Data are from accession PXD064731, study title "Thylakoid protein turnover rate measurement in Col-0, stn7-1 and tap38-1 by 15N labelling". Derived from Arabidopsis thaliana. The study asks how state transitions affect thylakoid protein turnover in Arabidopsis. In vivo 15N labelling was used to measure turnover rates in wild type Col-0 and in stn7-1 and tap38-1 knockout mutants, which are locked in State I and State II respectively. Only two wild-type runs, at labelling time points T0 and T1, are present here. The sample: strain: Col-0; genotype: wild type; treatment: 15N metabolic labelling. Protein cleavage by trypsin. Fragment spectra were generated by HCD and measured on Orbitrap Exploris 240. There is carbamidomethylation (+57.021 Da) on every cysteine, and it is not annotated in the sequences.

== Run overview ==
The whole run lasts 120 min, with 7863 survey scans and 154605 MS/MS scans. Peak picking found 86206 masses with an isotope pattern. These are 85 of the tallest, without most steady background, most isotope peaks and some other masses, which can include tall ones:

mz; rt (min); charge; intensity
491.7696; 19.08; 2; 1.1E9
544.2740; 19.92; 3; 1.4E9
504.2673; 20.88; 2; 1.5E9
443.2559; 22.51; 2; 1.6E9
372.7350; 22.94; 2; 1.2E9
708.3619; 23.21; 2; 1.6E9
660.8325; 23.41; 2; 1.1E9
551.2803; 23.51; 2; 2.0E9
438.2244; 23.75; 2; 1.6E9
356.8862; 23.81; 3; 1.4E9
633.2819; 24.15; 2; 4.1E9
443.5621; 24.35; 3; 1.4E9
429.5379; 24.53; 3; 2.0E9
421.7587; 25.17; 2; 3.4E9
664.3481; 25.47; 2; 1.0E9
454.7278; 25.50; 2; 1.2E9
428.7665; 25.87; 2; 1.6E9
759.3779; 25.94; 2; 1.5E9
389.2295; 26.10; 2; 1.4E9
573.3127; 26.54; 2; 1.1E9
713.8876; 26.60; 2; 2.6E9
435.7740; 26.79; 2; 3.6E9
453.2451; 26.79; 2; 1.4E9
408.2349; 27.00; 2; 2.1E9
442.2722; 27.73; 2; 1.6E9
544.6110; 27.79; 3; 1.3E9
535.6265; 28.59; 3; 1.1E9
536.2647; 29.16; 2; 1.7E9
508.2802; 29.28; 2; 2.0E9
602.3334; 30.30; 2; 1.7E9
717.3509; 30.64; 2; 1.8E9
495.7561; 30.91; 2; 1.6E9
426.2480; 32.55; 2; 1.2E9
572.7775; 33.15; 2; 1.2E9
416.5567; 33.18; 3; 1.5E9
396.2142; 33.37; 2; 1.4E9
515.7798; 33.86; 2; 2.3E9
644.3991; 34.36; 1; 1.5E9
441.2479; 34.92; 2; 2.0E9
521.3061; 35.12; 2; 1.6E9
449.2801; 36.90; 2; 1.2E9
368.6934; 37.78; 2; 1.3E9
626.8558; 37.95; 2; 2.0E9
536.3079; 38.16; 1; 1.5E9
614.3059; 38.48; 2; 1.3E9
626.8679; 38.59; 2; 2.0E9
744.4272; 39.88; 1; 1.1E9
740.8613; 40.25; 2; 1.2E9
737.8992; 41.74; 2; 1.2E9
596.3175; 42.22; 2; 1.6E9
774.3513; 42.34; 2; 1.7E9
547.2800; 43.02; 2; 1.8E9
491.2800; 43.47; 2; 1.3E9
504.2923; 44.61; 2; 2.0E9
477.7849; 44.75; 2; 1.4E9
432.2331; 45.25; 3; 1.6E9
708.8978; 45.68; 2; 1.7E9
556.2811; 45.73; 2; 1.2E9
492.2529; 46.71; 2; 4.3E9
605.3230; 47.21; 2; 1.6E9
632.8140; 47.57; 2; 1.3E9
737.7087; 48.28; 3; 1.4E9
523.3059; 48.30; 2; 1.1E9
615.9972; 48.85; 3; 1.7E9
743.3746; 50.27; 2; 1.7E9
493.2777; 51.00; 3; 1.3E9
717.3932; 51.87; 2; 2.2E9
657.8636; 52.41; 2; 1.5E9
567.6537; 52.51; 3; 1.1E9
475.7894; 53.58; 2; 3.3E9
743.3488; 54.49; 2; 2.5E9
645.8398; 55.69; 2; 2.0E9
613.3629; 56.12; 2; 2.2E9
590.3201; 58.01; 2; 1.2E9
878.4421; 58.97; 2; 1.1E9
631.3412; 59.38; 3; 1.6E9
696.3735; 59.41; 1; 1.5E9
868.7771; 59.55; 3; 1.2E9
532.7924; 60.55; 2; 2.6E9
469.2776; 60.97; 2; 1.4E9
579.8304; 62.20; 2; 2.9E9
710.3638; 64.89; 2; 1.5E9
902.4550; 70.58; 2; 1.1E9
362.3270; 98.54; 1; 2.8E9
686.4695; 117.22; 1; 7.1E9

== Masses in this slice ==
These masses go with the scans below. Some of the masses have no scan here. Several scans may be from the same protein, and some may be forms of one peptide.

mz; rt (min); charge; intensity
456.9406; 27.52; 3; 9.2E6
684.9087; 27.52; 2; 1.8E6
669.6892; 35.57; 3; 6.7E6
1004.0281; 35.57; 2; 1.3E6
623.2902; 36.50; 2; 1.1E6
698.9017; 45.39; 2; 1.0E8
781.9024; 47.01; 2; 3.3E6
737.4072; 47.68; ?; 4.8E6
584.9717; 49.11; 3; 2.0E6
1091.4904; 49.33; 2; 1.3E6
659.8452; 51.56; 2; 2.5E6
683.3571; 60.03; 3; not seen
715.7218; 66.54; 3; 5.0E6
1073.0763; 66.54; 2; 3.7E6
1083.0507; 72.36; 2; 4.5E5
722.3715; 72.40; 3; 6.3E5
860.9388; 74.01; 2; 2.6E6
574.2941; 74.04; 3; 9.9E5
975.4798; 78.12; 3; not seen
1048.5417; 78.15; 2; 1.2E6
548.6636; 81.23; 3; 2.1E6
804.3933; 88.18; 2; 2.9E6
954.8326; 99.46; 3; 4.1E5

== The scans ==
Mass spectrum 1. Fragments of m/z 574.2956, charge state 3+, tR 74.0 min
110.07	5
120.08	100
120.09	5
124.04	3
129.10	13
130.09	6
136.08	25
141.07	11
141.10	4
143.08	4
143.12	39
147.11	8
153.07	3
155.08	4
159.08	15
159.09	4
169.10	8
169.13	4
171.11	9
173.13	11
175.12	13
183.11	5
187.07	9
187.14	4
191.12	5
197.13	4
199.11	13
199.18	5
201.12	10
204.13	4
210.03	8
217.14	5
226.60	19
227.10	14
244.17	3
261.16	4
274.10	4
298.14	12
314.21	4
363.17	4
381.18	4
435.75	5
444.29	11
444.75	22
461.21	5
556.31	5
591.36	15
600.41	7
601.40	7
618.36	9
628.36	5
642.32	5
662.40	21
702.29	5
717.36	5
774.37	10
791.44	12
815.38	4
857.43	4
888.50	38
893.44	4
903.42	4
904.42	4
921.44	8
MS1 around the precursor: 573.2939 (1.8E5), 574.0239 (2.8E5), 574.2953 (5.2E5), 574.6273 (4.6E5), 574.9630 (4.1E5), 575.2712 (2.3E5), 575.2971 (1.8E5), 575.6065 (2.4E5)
Best hit: GESMDSLLPEAFAVVR (prob. 0.99)
Interpreted peaks:
Imm-F: 120.08
internal AV-CO: 143.12
a2: 159.08
internal AV: 171.11
internal SL-CO: 173.13
y1: 175.12
internal SL-H2O: 183.11
b2: 187.07
internal PE-CO: 199.11
internal SL: 201.12
internal PE: 227.10
b3: 274.10
internal PEA: 298.14
internal SLL: 314.21
y8-H2O++: 435.75
y4: 444.29
y8++: 444.75
y5: 591.36
y6: 662.40
b7-H2O: 702.29
y7: 791.44
y8: 888.50

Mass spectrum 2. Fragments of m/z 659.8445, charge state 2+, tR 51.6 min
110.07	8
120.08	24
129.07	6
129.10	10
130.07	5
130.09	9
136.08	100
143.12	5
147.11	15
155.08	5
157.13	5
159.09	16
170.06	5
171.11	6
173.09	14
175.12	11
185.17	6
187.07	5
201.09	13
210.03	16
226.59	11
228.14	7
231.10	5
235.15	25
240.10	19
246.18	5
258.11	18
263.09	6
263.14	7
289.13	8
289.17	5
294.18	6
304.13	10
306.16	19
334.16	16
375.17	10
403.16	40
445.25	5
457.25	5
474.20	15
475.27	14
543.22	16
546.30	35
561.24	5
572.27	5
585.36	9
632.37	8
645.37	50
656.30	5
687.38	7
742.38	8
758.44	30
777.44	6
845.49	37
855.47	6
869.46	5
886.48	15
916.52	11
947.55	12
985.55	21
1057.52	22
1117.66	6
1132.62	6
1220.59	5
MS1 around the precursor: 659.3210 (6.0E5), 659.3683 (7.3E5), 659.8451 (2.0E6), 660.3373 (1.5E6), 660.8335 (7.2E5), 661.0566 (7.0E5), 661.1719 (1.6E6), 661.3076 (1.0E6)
Best hit: [-17.0265]-QQYASIVASVNR (prob. 0.99)
Interpreted peaks:
Imm-Y: 136.08
internal VA-CO: 143.12
internal VA: 171.11
y1: 175.12
b2: 240.10
y2: 289.17
a3: 375.17
b3: 403.16
y4-H2O: 457.25
b4: 474.20
y4: 475.27
b5-H2O: 543.22
y5: 546.30
b5: 561.24
y6: 645.37
b6-H2O: 656.30
y7: 758.44
y8: 845.49
y9: 916.52
Likely interfering peptide: VYSDLAVDYFK, charge 2, m/z 660.33; its peaks: y1 147.11, b2 263.14, y2 294.18, y4 572.27, y6 742.38, y7 855.47, y9 1057.52, y10 1220.59

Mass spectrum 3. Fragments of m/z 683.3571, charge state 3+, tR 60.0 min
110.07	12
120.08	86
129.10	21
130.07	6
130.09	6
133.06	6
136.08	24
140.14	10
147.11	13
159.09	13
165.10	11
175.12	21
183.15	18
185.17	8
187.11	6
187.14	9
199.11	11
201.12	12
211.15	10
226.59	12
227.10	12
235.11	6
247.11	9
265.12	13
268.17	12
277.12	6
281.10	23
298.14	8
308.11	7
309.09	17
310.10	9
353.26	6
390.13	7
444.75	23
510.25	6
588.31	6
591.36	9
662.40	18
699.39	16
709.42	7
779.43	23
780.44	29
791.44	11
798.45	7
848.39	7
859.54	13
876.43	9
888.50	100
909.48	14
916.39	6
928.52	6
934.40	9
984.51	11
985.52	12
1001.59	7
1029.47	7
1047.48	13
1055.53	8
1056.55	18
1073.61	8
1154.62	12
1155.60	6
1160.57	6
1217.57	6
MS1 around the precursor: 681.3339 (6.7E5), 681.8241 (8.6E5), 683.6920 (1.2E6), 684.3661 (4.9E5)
Compared with scan 1, the neutral mass is about 327.18 Da heavier. Recurring here: that scan's y1, y5, y6, y7, y8 and y8++.
Best hit: AQKGESMDSLLPEAFAVVR (prob. 0.90)
Interpreted peaks:
Imm-F: 120.08
y1: 175.12
internal PEA: 298.14
y8++: 444.75
y5: 591.36
y6: 662.40
y7: 791.44
y8: 888.50
b9-H2O: 916.39
b9: 934.40
y9: 1001.59
b10-H2O: 1029.47
b10: 1047.48
b11: 1160.57

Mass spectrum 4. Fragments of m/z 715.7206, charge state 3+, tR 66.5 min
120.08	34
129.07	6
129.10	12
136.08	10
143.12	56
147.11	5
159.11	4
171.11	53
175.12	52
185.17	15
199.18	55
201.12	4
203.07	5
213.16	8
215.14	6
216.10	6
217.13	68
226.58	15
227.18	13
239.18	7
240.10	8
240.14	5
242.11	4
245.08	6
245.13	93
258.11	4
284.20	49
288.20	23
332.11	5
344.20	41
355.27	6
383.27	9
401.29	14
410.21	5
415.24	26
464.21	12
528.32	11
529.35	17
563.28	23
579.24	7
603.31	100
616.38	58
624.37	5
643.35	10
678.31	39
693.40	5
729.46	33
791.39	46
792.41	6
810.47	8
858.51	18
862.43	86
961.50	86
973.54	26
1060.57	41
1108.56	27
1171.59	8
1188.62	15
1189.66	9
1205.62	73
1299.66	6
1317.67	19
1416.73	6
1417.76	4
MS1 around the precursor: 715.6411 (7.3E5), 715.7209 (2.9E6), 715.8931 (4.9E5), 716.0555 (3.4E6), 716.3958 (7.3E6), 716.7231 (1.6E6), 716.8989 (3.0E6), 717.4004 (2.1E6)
Best hit: AVLVGTTSVEQSDELSQLLR (prob. 0.99)
Interpreted peaks:
a2: 143.12
b2: 171.11
y1: 175.12
b3: 284.20
y2: 288.20
internal SDE: 332.11
a4: 355.27
b4: 383.27
y3: 401.29
y4: 529.35
y5: 616.38
b7-H2O: 624.37
y6: 729.46
b9-H2O: 810.47
y7: 858.51
y8: 973.54
y9: 1060.57
y10-NH3: 1171.59
y10: 1188.62
y11-H2O: 1299.66
y11: 1317.67
y12: 1416.73

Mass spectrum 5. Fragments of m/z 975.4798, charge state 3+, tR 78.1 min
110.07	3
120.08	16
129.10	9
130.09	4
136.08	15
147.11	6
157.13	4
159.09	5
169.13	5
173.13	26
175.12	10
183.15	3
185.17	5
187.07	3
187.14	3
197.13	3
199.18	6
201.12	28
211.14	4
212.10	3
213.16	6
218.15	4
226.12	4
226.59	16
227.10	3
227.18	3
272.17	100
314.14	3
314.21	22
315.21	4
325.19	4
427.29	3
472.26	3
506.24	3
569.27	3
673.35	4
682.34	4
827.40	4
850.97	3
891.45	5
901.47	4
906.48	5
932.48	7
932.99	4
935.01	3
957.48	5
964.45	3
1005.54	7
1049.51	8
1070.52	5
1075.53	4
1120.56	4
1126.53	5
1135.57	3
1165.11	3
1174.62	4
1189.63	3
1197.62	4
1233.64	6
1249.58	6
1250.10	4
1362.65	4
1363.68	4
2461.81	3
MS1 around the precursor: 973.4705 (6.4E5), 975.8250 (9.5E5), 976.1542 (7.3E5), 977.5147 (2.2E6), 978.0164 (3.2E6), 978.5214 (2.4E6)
Best hit: TVLLTEQGYEDAEEILDVKDLYDPR (prob. 0.90)
Interpreted peaks:
Imm-Y: 136.08
a2: 173.13
y1: 175.12
internal VL-CO: 185.17
internal DA: 187.07
internal LL-CO: 199.18
b2: 201.12
internal VL: 213.16
internal LL: 227.18
y2: 272.17
b3: 314.21
b4: 427.29
y7: 906.48
b9: 1005.54
y18++: 1070.52
y9: 1120.56
y10: 1233.64
b11: 1249.58
y23++: 1362.65

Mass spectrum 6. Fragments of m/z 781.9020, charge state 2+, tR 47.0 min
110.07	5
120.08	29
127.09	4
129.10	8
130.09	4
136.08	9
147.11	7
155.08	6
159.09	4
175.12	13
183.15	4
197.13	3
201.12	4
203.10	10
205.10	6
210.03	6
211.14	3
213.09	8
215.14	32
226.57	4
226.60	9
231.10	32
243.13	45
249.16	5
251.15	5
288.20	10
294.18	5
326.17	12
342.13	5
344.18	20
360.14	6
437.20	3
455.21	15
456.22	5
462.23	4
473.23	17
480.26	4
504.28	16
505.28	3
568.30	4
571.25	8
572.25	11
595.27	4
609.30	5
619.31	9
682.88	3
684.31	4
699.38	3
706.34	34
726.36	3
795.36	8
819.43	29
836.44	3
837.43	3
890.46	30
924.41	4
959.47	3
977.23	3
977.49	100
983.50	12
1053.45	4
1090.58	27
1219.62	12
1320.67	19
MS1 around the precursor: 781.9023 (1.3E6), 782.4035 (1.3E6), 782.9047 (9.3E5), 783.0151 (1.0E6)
Best hit: LETEISALSDSELR (prob. 0.99)
Interpreted peaks:
y1: 175.12
internal IS: 201.12
internal ET-CO: 203.10
internal ET-H2O: 213.09
a2: 215.14
internal ET: 231.10
b2: 243.13
y2: 288.20
b3-H2O: 326.17
internal ETE-H2O: 342.13
b3: 344.18
internal ETE: 360.14
b4-H2O: 455.21
b4: 473.23
y4: 504.28
b5-H2O: 568.30
y5: 619.31
y6: 706.34
b7-H2O: 726.36
y7: 819.43
y8: 890.46
y9: 977.49
y10: 1090.58
y11: 1219.62
y12: 1320.67

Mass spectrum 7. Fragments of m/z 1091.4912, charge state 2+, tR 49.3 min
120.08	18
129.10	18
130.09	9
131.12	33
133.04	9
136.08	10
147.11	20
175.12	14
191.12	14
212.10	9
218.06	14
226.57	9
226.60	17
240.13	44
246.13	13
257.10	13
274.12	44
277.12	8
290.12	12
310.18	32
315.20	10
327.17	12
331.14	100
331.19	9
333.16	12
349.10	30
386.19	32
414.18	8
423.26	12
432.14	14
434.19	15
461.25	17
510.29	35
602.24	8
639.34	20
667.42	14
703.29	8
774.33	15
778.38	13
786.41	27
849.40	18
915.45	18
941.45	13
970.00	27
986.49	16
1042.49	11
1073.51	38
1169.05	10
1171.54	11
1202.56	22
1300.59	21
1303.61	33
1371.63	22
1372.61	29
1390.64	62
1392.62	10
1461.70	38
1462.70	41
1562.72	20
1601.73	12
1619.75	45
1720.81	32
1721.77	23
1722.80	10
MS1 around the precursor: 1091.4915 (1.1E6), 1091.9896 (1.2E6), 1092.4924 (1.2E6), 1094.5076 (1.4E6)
Best hit: LCGMTGTASTESAEFESIYK (prob. 0.99)
Interpreted peaks:
Imm-F: 120.08
y1-H2O: 129.10
y1-NH3: 130.09
Imm-C(cam): 133.04
Imm-Y: 136.08
y1: 147.11
internal CG: 218.06
a2: 246.13
b2: 274.12
internal EF: 277.12
internal GMT: 290.12
y2: 310.18
b3: 331.14
internal CGM: 349.10
y3: 423.26
y4: 510.29
b6-H2O: 602.24
y5: 639.34
b7-H2O: 703.29
b8-H2O: 774.33
y6: 786.41
y7: 915.45
y8: 986.49
y9: 1073.51
y10: 1202.56
y11: 1303.61
y12: 1390.64
y14: 1562.72
y15-H2O: 1601.73
y15: 1619.75
y16: 1720.81

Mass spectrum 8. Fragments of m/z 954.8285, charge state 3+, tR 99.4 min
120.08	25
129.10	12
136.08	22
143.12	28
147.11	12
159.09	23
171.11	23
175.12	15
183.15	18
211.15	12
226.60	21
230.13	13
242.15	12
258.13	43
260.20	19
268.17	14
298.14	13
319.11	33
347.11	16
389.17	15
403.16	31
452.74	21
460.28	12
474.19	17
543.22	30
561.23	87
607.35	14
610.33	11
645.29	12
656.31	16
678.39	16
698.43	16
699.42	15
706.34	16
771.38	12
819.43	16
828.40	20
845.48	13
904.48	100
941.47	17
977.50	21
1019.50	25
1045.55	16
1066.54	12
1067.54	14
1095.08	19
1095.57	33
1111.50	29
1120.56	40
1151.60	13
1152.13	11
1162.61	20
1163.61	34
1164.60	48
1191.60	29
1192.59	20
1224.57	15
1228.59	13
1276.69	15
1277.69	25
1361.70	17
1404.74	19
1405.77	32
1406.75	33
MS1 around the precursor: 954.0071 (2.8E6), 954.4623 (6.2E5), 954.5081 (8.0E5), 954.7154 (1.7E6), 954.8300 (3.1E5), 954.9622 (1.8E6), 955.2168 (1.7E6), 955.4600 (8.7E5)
Compared with scan 2, the neutral mass is about 1543.79 Da heavier. Recurring here: scan 2's b3, b4, b5 and y1.
Best hit: [-17.0265]-QQYASIVASVNRLETEISALSDSELR (prob. 0.90)
Interpreted peaks:
Imm-Y: 136.08
y1: 175.12
b3: 403.16
b4: 474.19
b5-H2O: 543.22
b5: 561.23
y11++: 610.33
b6-H2O: 656.31
y6: 706.34
y7: 819.43
y9: 977.50
y19++: 1045.55
y20++: 1095.08
y21++: 1151.60

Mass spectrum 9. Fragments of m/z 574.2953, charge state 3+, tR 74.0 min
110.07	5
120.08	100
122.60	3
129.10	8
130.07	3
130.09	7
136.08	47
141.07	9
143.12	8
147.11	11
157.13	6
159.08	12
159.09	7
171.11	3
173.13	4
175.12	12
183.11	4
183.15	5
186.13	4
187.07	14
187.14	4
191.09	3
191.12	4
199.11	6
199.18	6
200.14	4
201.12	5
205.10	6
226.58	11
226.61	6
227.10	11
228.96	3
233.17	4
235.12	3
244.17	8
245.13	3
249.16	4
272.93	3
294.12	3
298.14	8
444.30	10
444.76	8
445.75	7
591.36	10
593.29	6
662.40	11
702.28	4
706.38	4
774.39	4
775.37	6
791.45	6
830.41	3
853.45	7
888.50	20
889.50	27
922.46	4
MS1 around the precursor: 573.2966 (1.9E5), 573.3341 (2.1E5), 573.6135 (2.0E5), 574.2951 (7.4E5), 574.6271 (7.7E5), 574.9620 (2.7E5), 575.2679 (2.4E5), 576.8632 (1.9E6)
The same precursor as scan 1 and at about the same time. The peaks in common include scan 1's b2, y1, y4, y5, y6, y7, y8 and y8++.
Best hit: GESMDSLLPEAFAVVR (prob. 0.90)
Interpreted peaks:
Imm-F: 120.08
internal AV-CO: 143.12
a2: 159.08
internal AV: 171.11
internal SL-CO: 173.13
y1: 175.12
internal SL-H2O: 183.11
b2: 187.07
internal PE-CO: 199.11
internal SL: 201.12
internal PE: 227.10
internal PEA: 298.14
y4: 444.30
y8++: 444.76
y5: 591.36
y6: 662.40
b7-H2O: 702.28
y7: 791.45
y8: 888.50

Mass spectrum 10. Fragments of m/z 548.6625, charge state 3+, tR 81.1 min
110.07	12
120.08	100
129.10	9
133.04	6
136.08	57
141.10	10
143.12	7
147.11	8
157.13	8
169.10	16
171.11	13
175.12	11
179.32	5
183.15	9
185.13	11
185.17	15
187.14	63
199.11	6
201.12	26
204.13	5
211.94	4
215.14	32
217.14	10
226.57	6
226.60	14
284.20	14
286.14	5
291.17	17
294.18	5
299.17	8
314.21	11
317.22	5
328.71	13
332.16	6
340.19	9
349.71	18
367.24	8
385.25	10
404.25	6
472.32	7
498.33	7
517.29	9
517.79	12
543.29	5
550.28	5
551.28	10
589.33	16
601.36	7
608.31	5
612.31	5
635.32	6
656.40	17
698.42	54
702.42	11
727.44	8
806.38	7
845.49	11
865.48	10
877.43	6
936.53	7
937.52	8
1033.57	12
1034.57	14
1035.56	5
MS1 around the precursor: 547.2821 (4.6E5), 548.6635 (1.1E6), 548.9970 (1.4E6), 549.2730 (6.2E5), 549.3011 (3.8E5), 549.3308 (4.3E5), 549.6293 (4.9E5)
Best hit: TLVAILPAYLNALSGK (prob. 0.99)
Interpreted peaks:
y1-H2O: 129.10
Imm-Y: 136.08
y1: 147.11
a2: 187.14
y2: 204.13
b2: 215.14
internal LVA: 284.20
y3: 291.17
internal LNA: 299.17
b3: 314.21
internal PAY: 332.16
b4-H2O: 367.24
b4: 385.25
y4: 404.25
b5: 498.33
y10++: 517.29
y6: 589.33
y7: 702.42
y8: 865.48
y10: 1033.57
y10 M+1: 1034.57

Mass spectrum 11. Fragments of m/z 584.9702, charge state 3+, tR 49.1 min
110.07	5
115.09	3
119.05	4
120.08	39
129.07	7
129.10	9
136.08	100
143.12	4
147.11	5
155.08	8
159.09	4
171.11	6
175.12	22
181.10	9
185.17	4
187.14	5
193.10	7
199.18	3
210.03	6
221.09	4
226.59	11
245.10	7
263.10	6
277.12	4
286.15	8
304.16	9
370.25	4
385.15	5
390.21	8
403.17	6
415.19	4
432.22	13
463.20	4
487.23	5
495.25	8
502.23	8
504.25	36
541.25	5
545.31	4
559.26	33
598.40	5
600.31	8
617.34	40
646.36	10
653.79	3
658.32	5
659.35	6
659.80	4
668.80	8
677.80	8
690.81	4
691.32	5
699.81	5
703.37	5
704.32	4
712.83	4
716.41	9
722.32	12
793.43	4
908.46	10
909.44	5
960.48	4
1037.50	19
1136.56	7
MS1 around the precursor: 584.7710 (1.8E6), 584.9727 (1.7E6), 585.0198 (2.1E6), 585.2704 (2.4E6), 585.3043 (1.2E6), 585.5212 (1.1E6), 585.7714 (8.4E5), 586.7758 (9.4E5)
Best hit: KQLFEFDEVLNSQR (prob. 0.99)
Interpreted peaks:
b2-H2O++: 120.08
y1: 175.12
y2-NH3: 286.15
b3: 370.25
y3: 390.21
y4-NH3: 487.23
y4: 504.25
y5-NH3: 600.31
y5: 617.34
b5: 646.36
y6: 716.41
b6: 793.43
b7: 908.46
y8: 960.48
b8: 1037.50
b9: 1136.56

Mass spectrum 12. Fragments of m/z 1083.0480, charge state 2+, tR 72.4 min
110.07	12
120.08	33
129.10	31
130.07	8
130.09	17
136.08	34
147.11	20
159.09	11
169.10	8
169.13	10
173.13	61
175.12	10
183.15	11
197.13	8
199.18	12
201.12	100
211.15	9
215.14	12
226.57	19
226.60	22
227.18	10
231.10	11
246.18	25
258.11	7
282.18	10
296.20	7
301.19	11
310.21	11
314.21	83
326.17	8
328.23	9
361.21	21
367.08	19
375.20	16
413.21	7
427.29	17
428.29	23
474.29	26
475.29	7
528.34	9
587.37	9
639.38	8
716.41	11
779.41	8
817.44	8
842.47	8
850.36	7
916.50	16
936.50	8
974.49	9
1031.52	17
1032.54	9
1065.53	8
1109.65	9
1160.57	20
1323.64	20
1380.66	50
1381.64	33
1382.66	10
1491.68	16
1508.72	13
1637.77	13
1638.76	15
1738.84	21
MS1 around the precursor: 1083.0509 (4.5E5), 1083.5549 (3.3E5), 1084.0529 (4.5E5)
Compared with scan 5, this peptide measures about 759.34 Da lighter. Recurring here: scan 5's b2, b3 and b4. Moved by the same mass: that scan's y10 to 474.29 (y4 here).
Best hit: TVLLTEQGYEDAEEILDVK (prob. 0.99)
Interpreted peaks:
y1-H2O: 129.10
y1-NH3: 130.09
Imm-Y: 136.08
y1: 147.11
a2: 173.13
internal LT-H2O: 197.13
internal LL-CO: 199.18
b2: 201.12
internal LT: 215.14
internal LL: 227.18
internal TE: 231.10
y2: 246.18
internal EQ: 258.11
b3-H2O: 296.20
b3: 314.21
y3: 361.21
b4: 427.29
y4: 474.29
b5: 528.34
y5: 587.37
b6-H2O: 639.38
y6: 716.41
b8: 842.47
y8: 916.50
y17-NH3++: 974.49
y9: 1031.52
y10: 1160.57
y11: 1323.64
y12: 1380.66
y13-NH3: 1491.68
y13: 1508.72
y14: 1637.77
y14 M+1: 1638.76

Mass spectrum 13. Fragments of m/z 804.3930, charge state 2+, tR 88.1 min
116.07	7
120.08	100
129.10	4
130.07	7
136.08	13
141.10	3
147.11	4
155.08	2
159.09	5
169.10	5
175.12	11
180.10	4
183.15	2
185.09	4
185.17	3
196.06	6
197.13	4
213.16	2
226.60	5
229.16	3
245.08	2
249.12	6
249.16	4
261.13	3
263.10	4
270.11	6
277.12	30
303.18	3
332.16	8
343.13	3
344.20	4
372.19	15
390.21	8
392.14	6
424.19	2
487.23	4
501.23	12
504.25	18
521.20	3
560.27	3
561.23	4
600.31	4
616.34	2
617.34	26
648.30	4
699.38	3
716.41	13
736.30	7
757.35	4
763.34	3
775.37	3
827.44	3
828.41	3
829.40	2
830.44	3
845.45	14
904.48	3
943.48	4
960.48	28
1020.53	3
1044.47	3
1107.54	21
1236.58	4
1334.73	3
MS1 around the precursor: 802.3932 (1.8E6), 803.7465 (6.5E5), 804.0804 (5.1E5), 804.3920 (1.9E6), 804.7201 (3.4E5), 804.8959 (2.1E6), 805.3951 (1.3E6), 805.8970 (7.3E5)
Compared with scan 11, this peptide measures about 145.12 Da lighter. Recurring here: that scan's y1, y3, y4, y5, y6 and y8. Moved by the same mass: that scan's b5 to 501.23 (b4 here), b6 to 648.30 (b5 here), b7 to 763.34 (b6 here).
Best hit: [-17.0265]-QLFEFDEVLNSQR (prob. 0.99)
Interpreted peaks:
Imm-F: 120.08
y1: 175.12
internal VL-CO: 185.17
a2: 197.13
internal VL: 213.16
internal DE: 245.08
internal FE-CO: 249.12
internal FD: 263.10
internal FE: 277.12
y2: 303.18
a3: 344.20
b3: 372.19
y3: 390.21
internal FEF: 424.19
y4-NH3: 487.23
b4: 501.23
y4: 504.25
y5-NH3: 600.31
y5: 617.34
b5: 648.30
y6-NH3: 699.38
y6: 716.41
b6: 763.34
y7-H2O: 827.44
y7-NH3: 828.41
y7: 845.45
y8: 960.48
y9: 1107.54
y10: 1236.58

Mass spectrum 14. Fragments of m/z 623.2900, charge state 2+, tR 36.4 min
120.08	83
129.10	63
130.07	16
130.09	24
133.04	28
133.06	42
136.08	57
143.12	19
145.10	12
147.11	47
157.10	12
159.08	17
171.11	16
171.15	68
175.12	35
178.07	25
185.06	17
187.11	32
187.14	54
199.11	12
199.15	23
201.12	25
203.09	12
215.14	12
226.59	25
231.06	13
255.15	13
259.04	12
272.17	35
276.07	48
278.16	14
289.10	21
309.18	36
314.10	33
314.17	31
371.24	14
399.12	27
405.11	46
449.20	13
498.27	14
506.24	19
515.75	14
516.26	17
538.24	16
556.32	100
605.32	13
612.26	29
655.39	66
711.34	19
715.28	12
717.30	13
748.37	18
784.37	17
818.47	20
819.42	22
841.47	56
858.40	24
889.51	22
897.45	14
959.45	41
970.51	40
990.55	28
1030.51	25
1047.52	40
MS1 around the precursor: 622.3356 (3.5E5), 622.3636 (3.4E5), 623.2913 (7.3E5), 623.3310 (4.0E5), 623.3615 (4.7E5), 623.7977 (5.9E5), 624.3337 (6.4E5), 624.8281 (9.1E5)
Best hit: DCEWVGQVPR (prob. 0.99)
Interpreted peaks:
Imm-C(cam): 133.04
y1: 175.12
y2-NH3: 255.15
y2: 272.17
b2: 276.07
y3: 371.24
b3: 405.11
y5: 556.32
y6: 655.39
y7: 841.47
y8: 970.51

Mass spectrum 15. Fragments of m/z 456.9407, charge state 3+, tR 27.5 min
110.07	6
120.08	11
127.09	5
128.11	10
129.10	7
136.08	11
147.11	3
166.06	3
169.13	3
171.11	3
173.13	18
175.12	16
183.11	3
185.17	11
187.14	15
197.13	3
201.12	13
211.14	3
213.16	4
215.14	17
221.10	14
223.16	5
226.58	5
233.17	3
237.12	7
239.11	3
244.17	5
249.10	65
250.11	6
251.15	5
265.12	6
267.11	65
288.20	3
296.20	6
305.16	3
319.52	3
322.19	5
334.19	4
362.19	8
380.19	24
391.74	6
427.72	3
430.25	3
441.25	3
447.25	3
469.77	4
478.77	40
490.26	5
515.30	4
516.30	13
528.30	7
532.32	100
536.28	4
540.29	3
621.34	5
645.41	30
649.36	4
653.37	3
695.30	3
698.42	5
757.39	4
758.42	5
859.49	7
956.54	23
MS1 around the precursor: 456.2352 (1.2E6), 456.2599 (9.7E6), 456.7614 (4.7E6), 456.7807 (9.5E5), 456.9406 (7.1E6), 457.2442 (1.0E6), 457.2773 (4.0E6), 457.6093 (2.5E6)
Best hit: VTIVPTNKPMIR (prob. 0.99)
Interpreted peaks:
a2: 173.13
y1: 175.12
b2-H2O: 183.11
b2: 201.12
y2: 288.20
b3-H2O: 296.20
y7++: 430.25
internal PTNK: 441.25
y8-H2O++: 469.77
y8++: 478.77
y4: 516.30
y9++: 528.30
y7: 859.49
y8: 956.54

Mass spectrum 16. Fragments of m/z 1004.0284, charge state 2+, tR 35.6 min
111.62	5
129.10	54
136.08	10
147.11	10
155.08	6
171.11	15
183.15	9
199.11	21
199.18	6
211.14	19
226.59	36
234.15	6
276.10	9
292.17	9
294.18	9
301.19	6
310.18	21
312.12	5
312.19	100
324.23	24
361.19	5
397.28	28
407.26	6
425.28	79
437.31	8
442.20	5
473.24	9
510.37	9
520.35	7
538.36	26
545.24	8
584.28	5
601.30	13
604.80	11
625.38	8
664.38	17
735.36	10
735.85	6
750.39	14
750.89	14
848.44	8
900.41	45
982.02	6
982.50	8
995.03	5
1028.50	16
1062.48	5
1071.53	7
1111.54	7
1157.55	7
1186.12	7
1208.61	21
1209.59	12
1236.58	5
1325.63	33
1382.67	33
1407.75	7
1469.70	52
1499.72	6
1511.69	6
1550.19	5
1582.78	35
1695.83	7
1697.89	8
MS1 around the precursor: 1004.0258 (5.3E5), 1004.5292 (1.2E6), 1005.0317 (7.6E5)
Best hit: TPLIISGPAEKPSDQYYK (prob. 0.99)
Interpreted peaks:
y1-H2O: 129.10
Imm-Y: 136.08
y1: 147.11
internal GP: 155.08
a2: 171.11
internal PL-CO: 183.15
b2: 199.11
internal PL: 211.14
y2-H2O: 292.17
b3-H2O: 294.18
y2: 310.18
b3: 312.19
internal PLI: 324.23
a4: 397.28
b4-H2O: 407.26
b4: 425.28
internal PLII: 437.31
y3: 473.24
a5: 510.37
b5-H2O: 520.35
b5: 538.36
y4-NH3: 584.28
y4: 601.30
b6: 625.38
y13++: 735.36
y15++: 848.44
y7: 900.41
p-H2O++: 995.03
y8: 1028.50
y9: 1157.55
y11: 1325.63
y12: 1382.67
y13: 1469.70
y14: 1582.78
b16: 1697.89

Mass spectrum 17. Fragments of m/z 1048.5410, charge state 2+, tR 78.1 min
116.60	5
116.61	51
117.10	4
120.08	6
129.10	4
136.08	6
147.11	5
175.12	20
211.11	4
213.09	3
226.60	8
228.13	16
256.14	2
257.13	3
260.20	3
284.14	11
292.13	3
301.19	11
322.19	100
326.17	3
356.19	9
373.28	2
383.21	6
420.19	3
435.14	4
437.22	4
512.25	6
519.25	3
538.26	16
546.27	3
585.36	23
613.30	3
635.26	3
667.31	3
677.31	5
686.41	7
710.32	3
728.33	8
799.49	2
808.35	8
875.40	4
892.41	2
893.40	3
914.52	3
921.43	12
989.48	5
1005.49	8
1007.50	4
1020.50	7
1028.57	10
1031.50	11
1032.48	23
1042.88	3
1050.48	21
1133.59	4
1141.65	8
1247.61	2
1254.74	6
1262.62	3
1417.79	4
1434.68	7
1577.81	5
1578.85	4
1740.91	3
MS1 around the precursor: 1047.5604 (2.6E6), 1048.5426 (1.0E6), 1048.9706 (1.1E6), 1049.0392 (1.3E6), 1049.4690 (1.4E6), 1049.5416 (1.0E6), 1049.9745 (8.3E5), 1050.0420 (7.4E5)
Best hit: VQQYCYLLNDLTPDLLK (prob. 0.99)
Interpreted peaks:
y1-H2O: 129.10
Imm-Y: 136.08
y1: 147.11
b2-NH3: 211.11
b2: 228.13
y2: 260.20
internal PDL: 326.17
b3: 356.19
y3: 373.28
internal QQY: 420.19
b4: 519.25
y5: 585.36
y6: 686.41
y7: 799.49
y8: 914.52
y9: 1028.57
y10: 1141.65
y11: 1254.74
y12: 1417.79
y13: 1577.81
y14: 1740.91

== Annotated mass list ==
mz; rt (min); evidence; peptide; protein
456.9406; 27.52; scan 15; VTIVPTNKPMIR; SECA1
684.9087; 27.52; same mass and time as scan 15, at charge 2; VTIVPTNKPMIR; SECA1
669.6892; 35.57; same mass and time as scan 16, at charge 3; TPLIISGPAEKPSDQYYK; SECA1
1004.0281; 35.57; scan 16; TPLIISGPAEKPSDQYYK; SECA1
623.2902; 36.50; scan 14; DCEWVGQVPR; SECA1
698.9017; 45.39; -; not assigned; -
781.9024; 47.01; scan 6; LETEISALSDSELR; SECA1
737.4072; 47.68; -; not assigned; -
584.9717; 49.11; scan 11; KQLFEFDEVLNSQR; SECA1
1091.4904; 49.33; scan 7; LCGMTGTASTESAEFESIYK; SECA1
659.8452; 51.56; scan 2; [-17.0265]-QQYASIVASVNR; SECA1
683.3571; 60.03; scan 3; AQKGESMDSLLPEAFAVVR; SECA1
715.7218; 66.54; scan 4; AVLVGTTSVEQSDELSQLLR; SECA1
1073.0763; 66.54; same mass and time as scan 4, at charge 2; AVLVGTTSVEQSDELSQLLR; SECA1
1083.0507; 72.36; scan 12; TVLLTEQGYEDAEEILDVK; SECA1
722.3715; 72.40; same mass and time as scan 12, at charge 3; TVLLTEQGYEDAEEILDVK; SECA1
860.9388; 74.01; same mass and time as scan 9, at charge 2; GESMDSLLPEAFAVVR; SECA1
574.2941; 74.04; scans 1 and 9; GESMDSLLPEAFAVVR; SECA1
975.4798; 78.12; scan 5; TVLLTEQGYEDAEEILDVKDLYDPR; SECA1
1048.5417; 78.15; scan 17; VQQYCYLLNDLTPDLLK; SECA1
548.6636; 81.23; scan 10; TLVAILPAYLNALSGK; SECA1
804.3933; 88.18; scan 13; [-17.0265]-QLFEFDEVLNSQR; SECA1
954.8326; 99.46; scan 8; [-17.0265]-QQYASIVASVNRLETEISALSDSELR; SECA1

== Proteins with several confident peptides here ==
- Scans 1, 2, 3, 4, 5, 6, 7, 8, 9, 10, 11, 12, 13, 14, 15, 16 and 17: 16 peptides of Protein translocase subunit SECA1, chloroplastic (SECA1, Q9SYI0). These scans cover residues 93-118, 128-146, 183-198, 213-222, 295-312, 334-358, 442-461, 464-475, 506-525, 789-802 and 856-872 of its 1022 residues.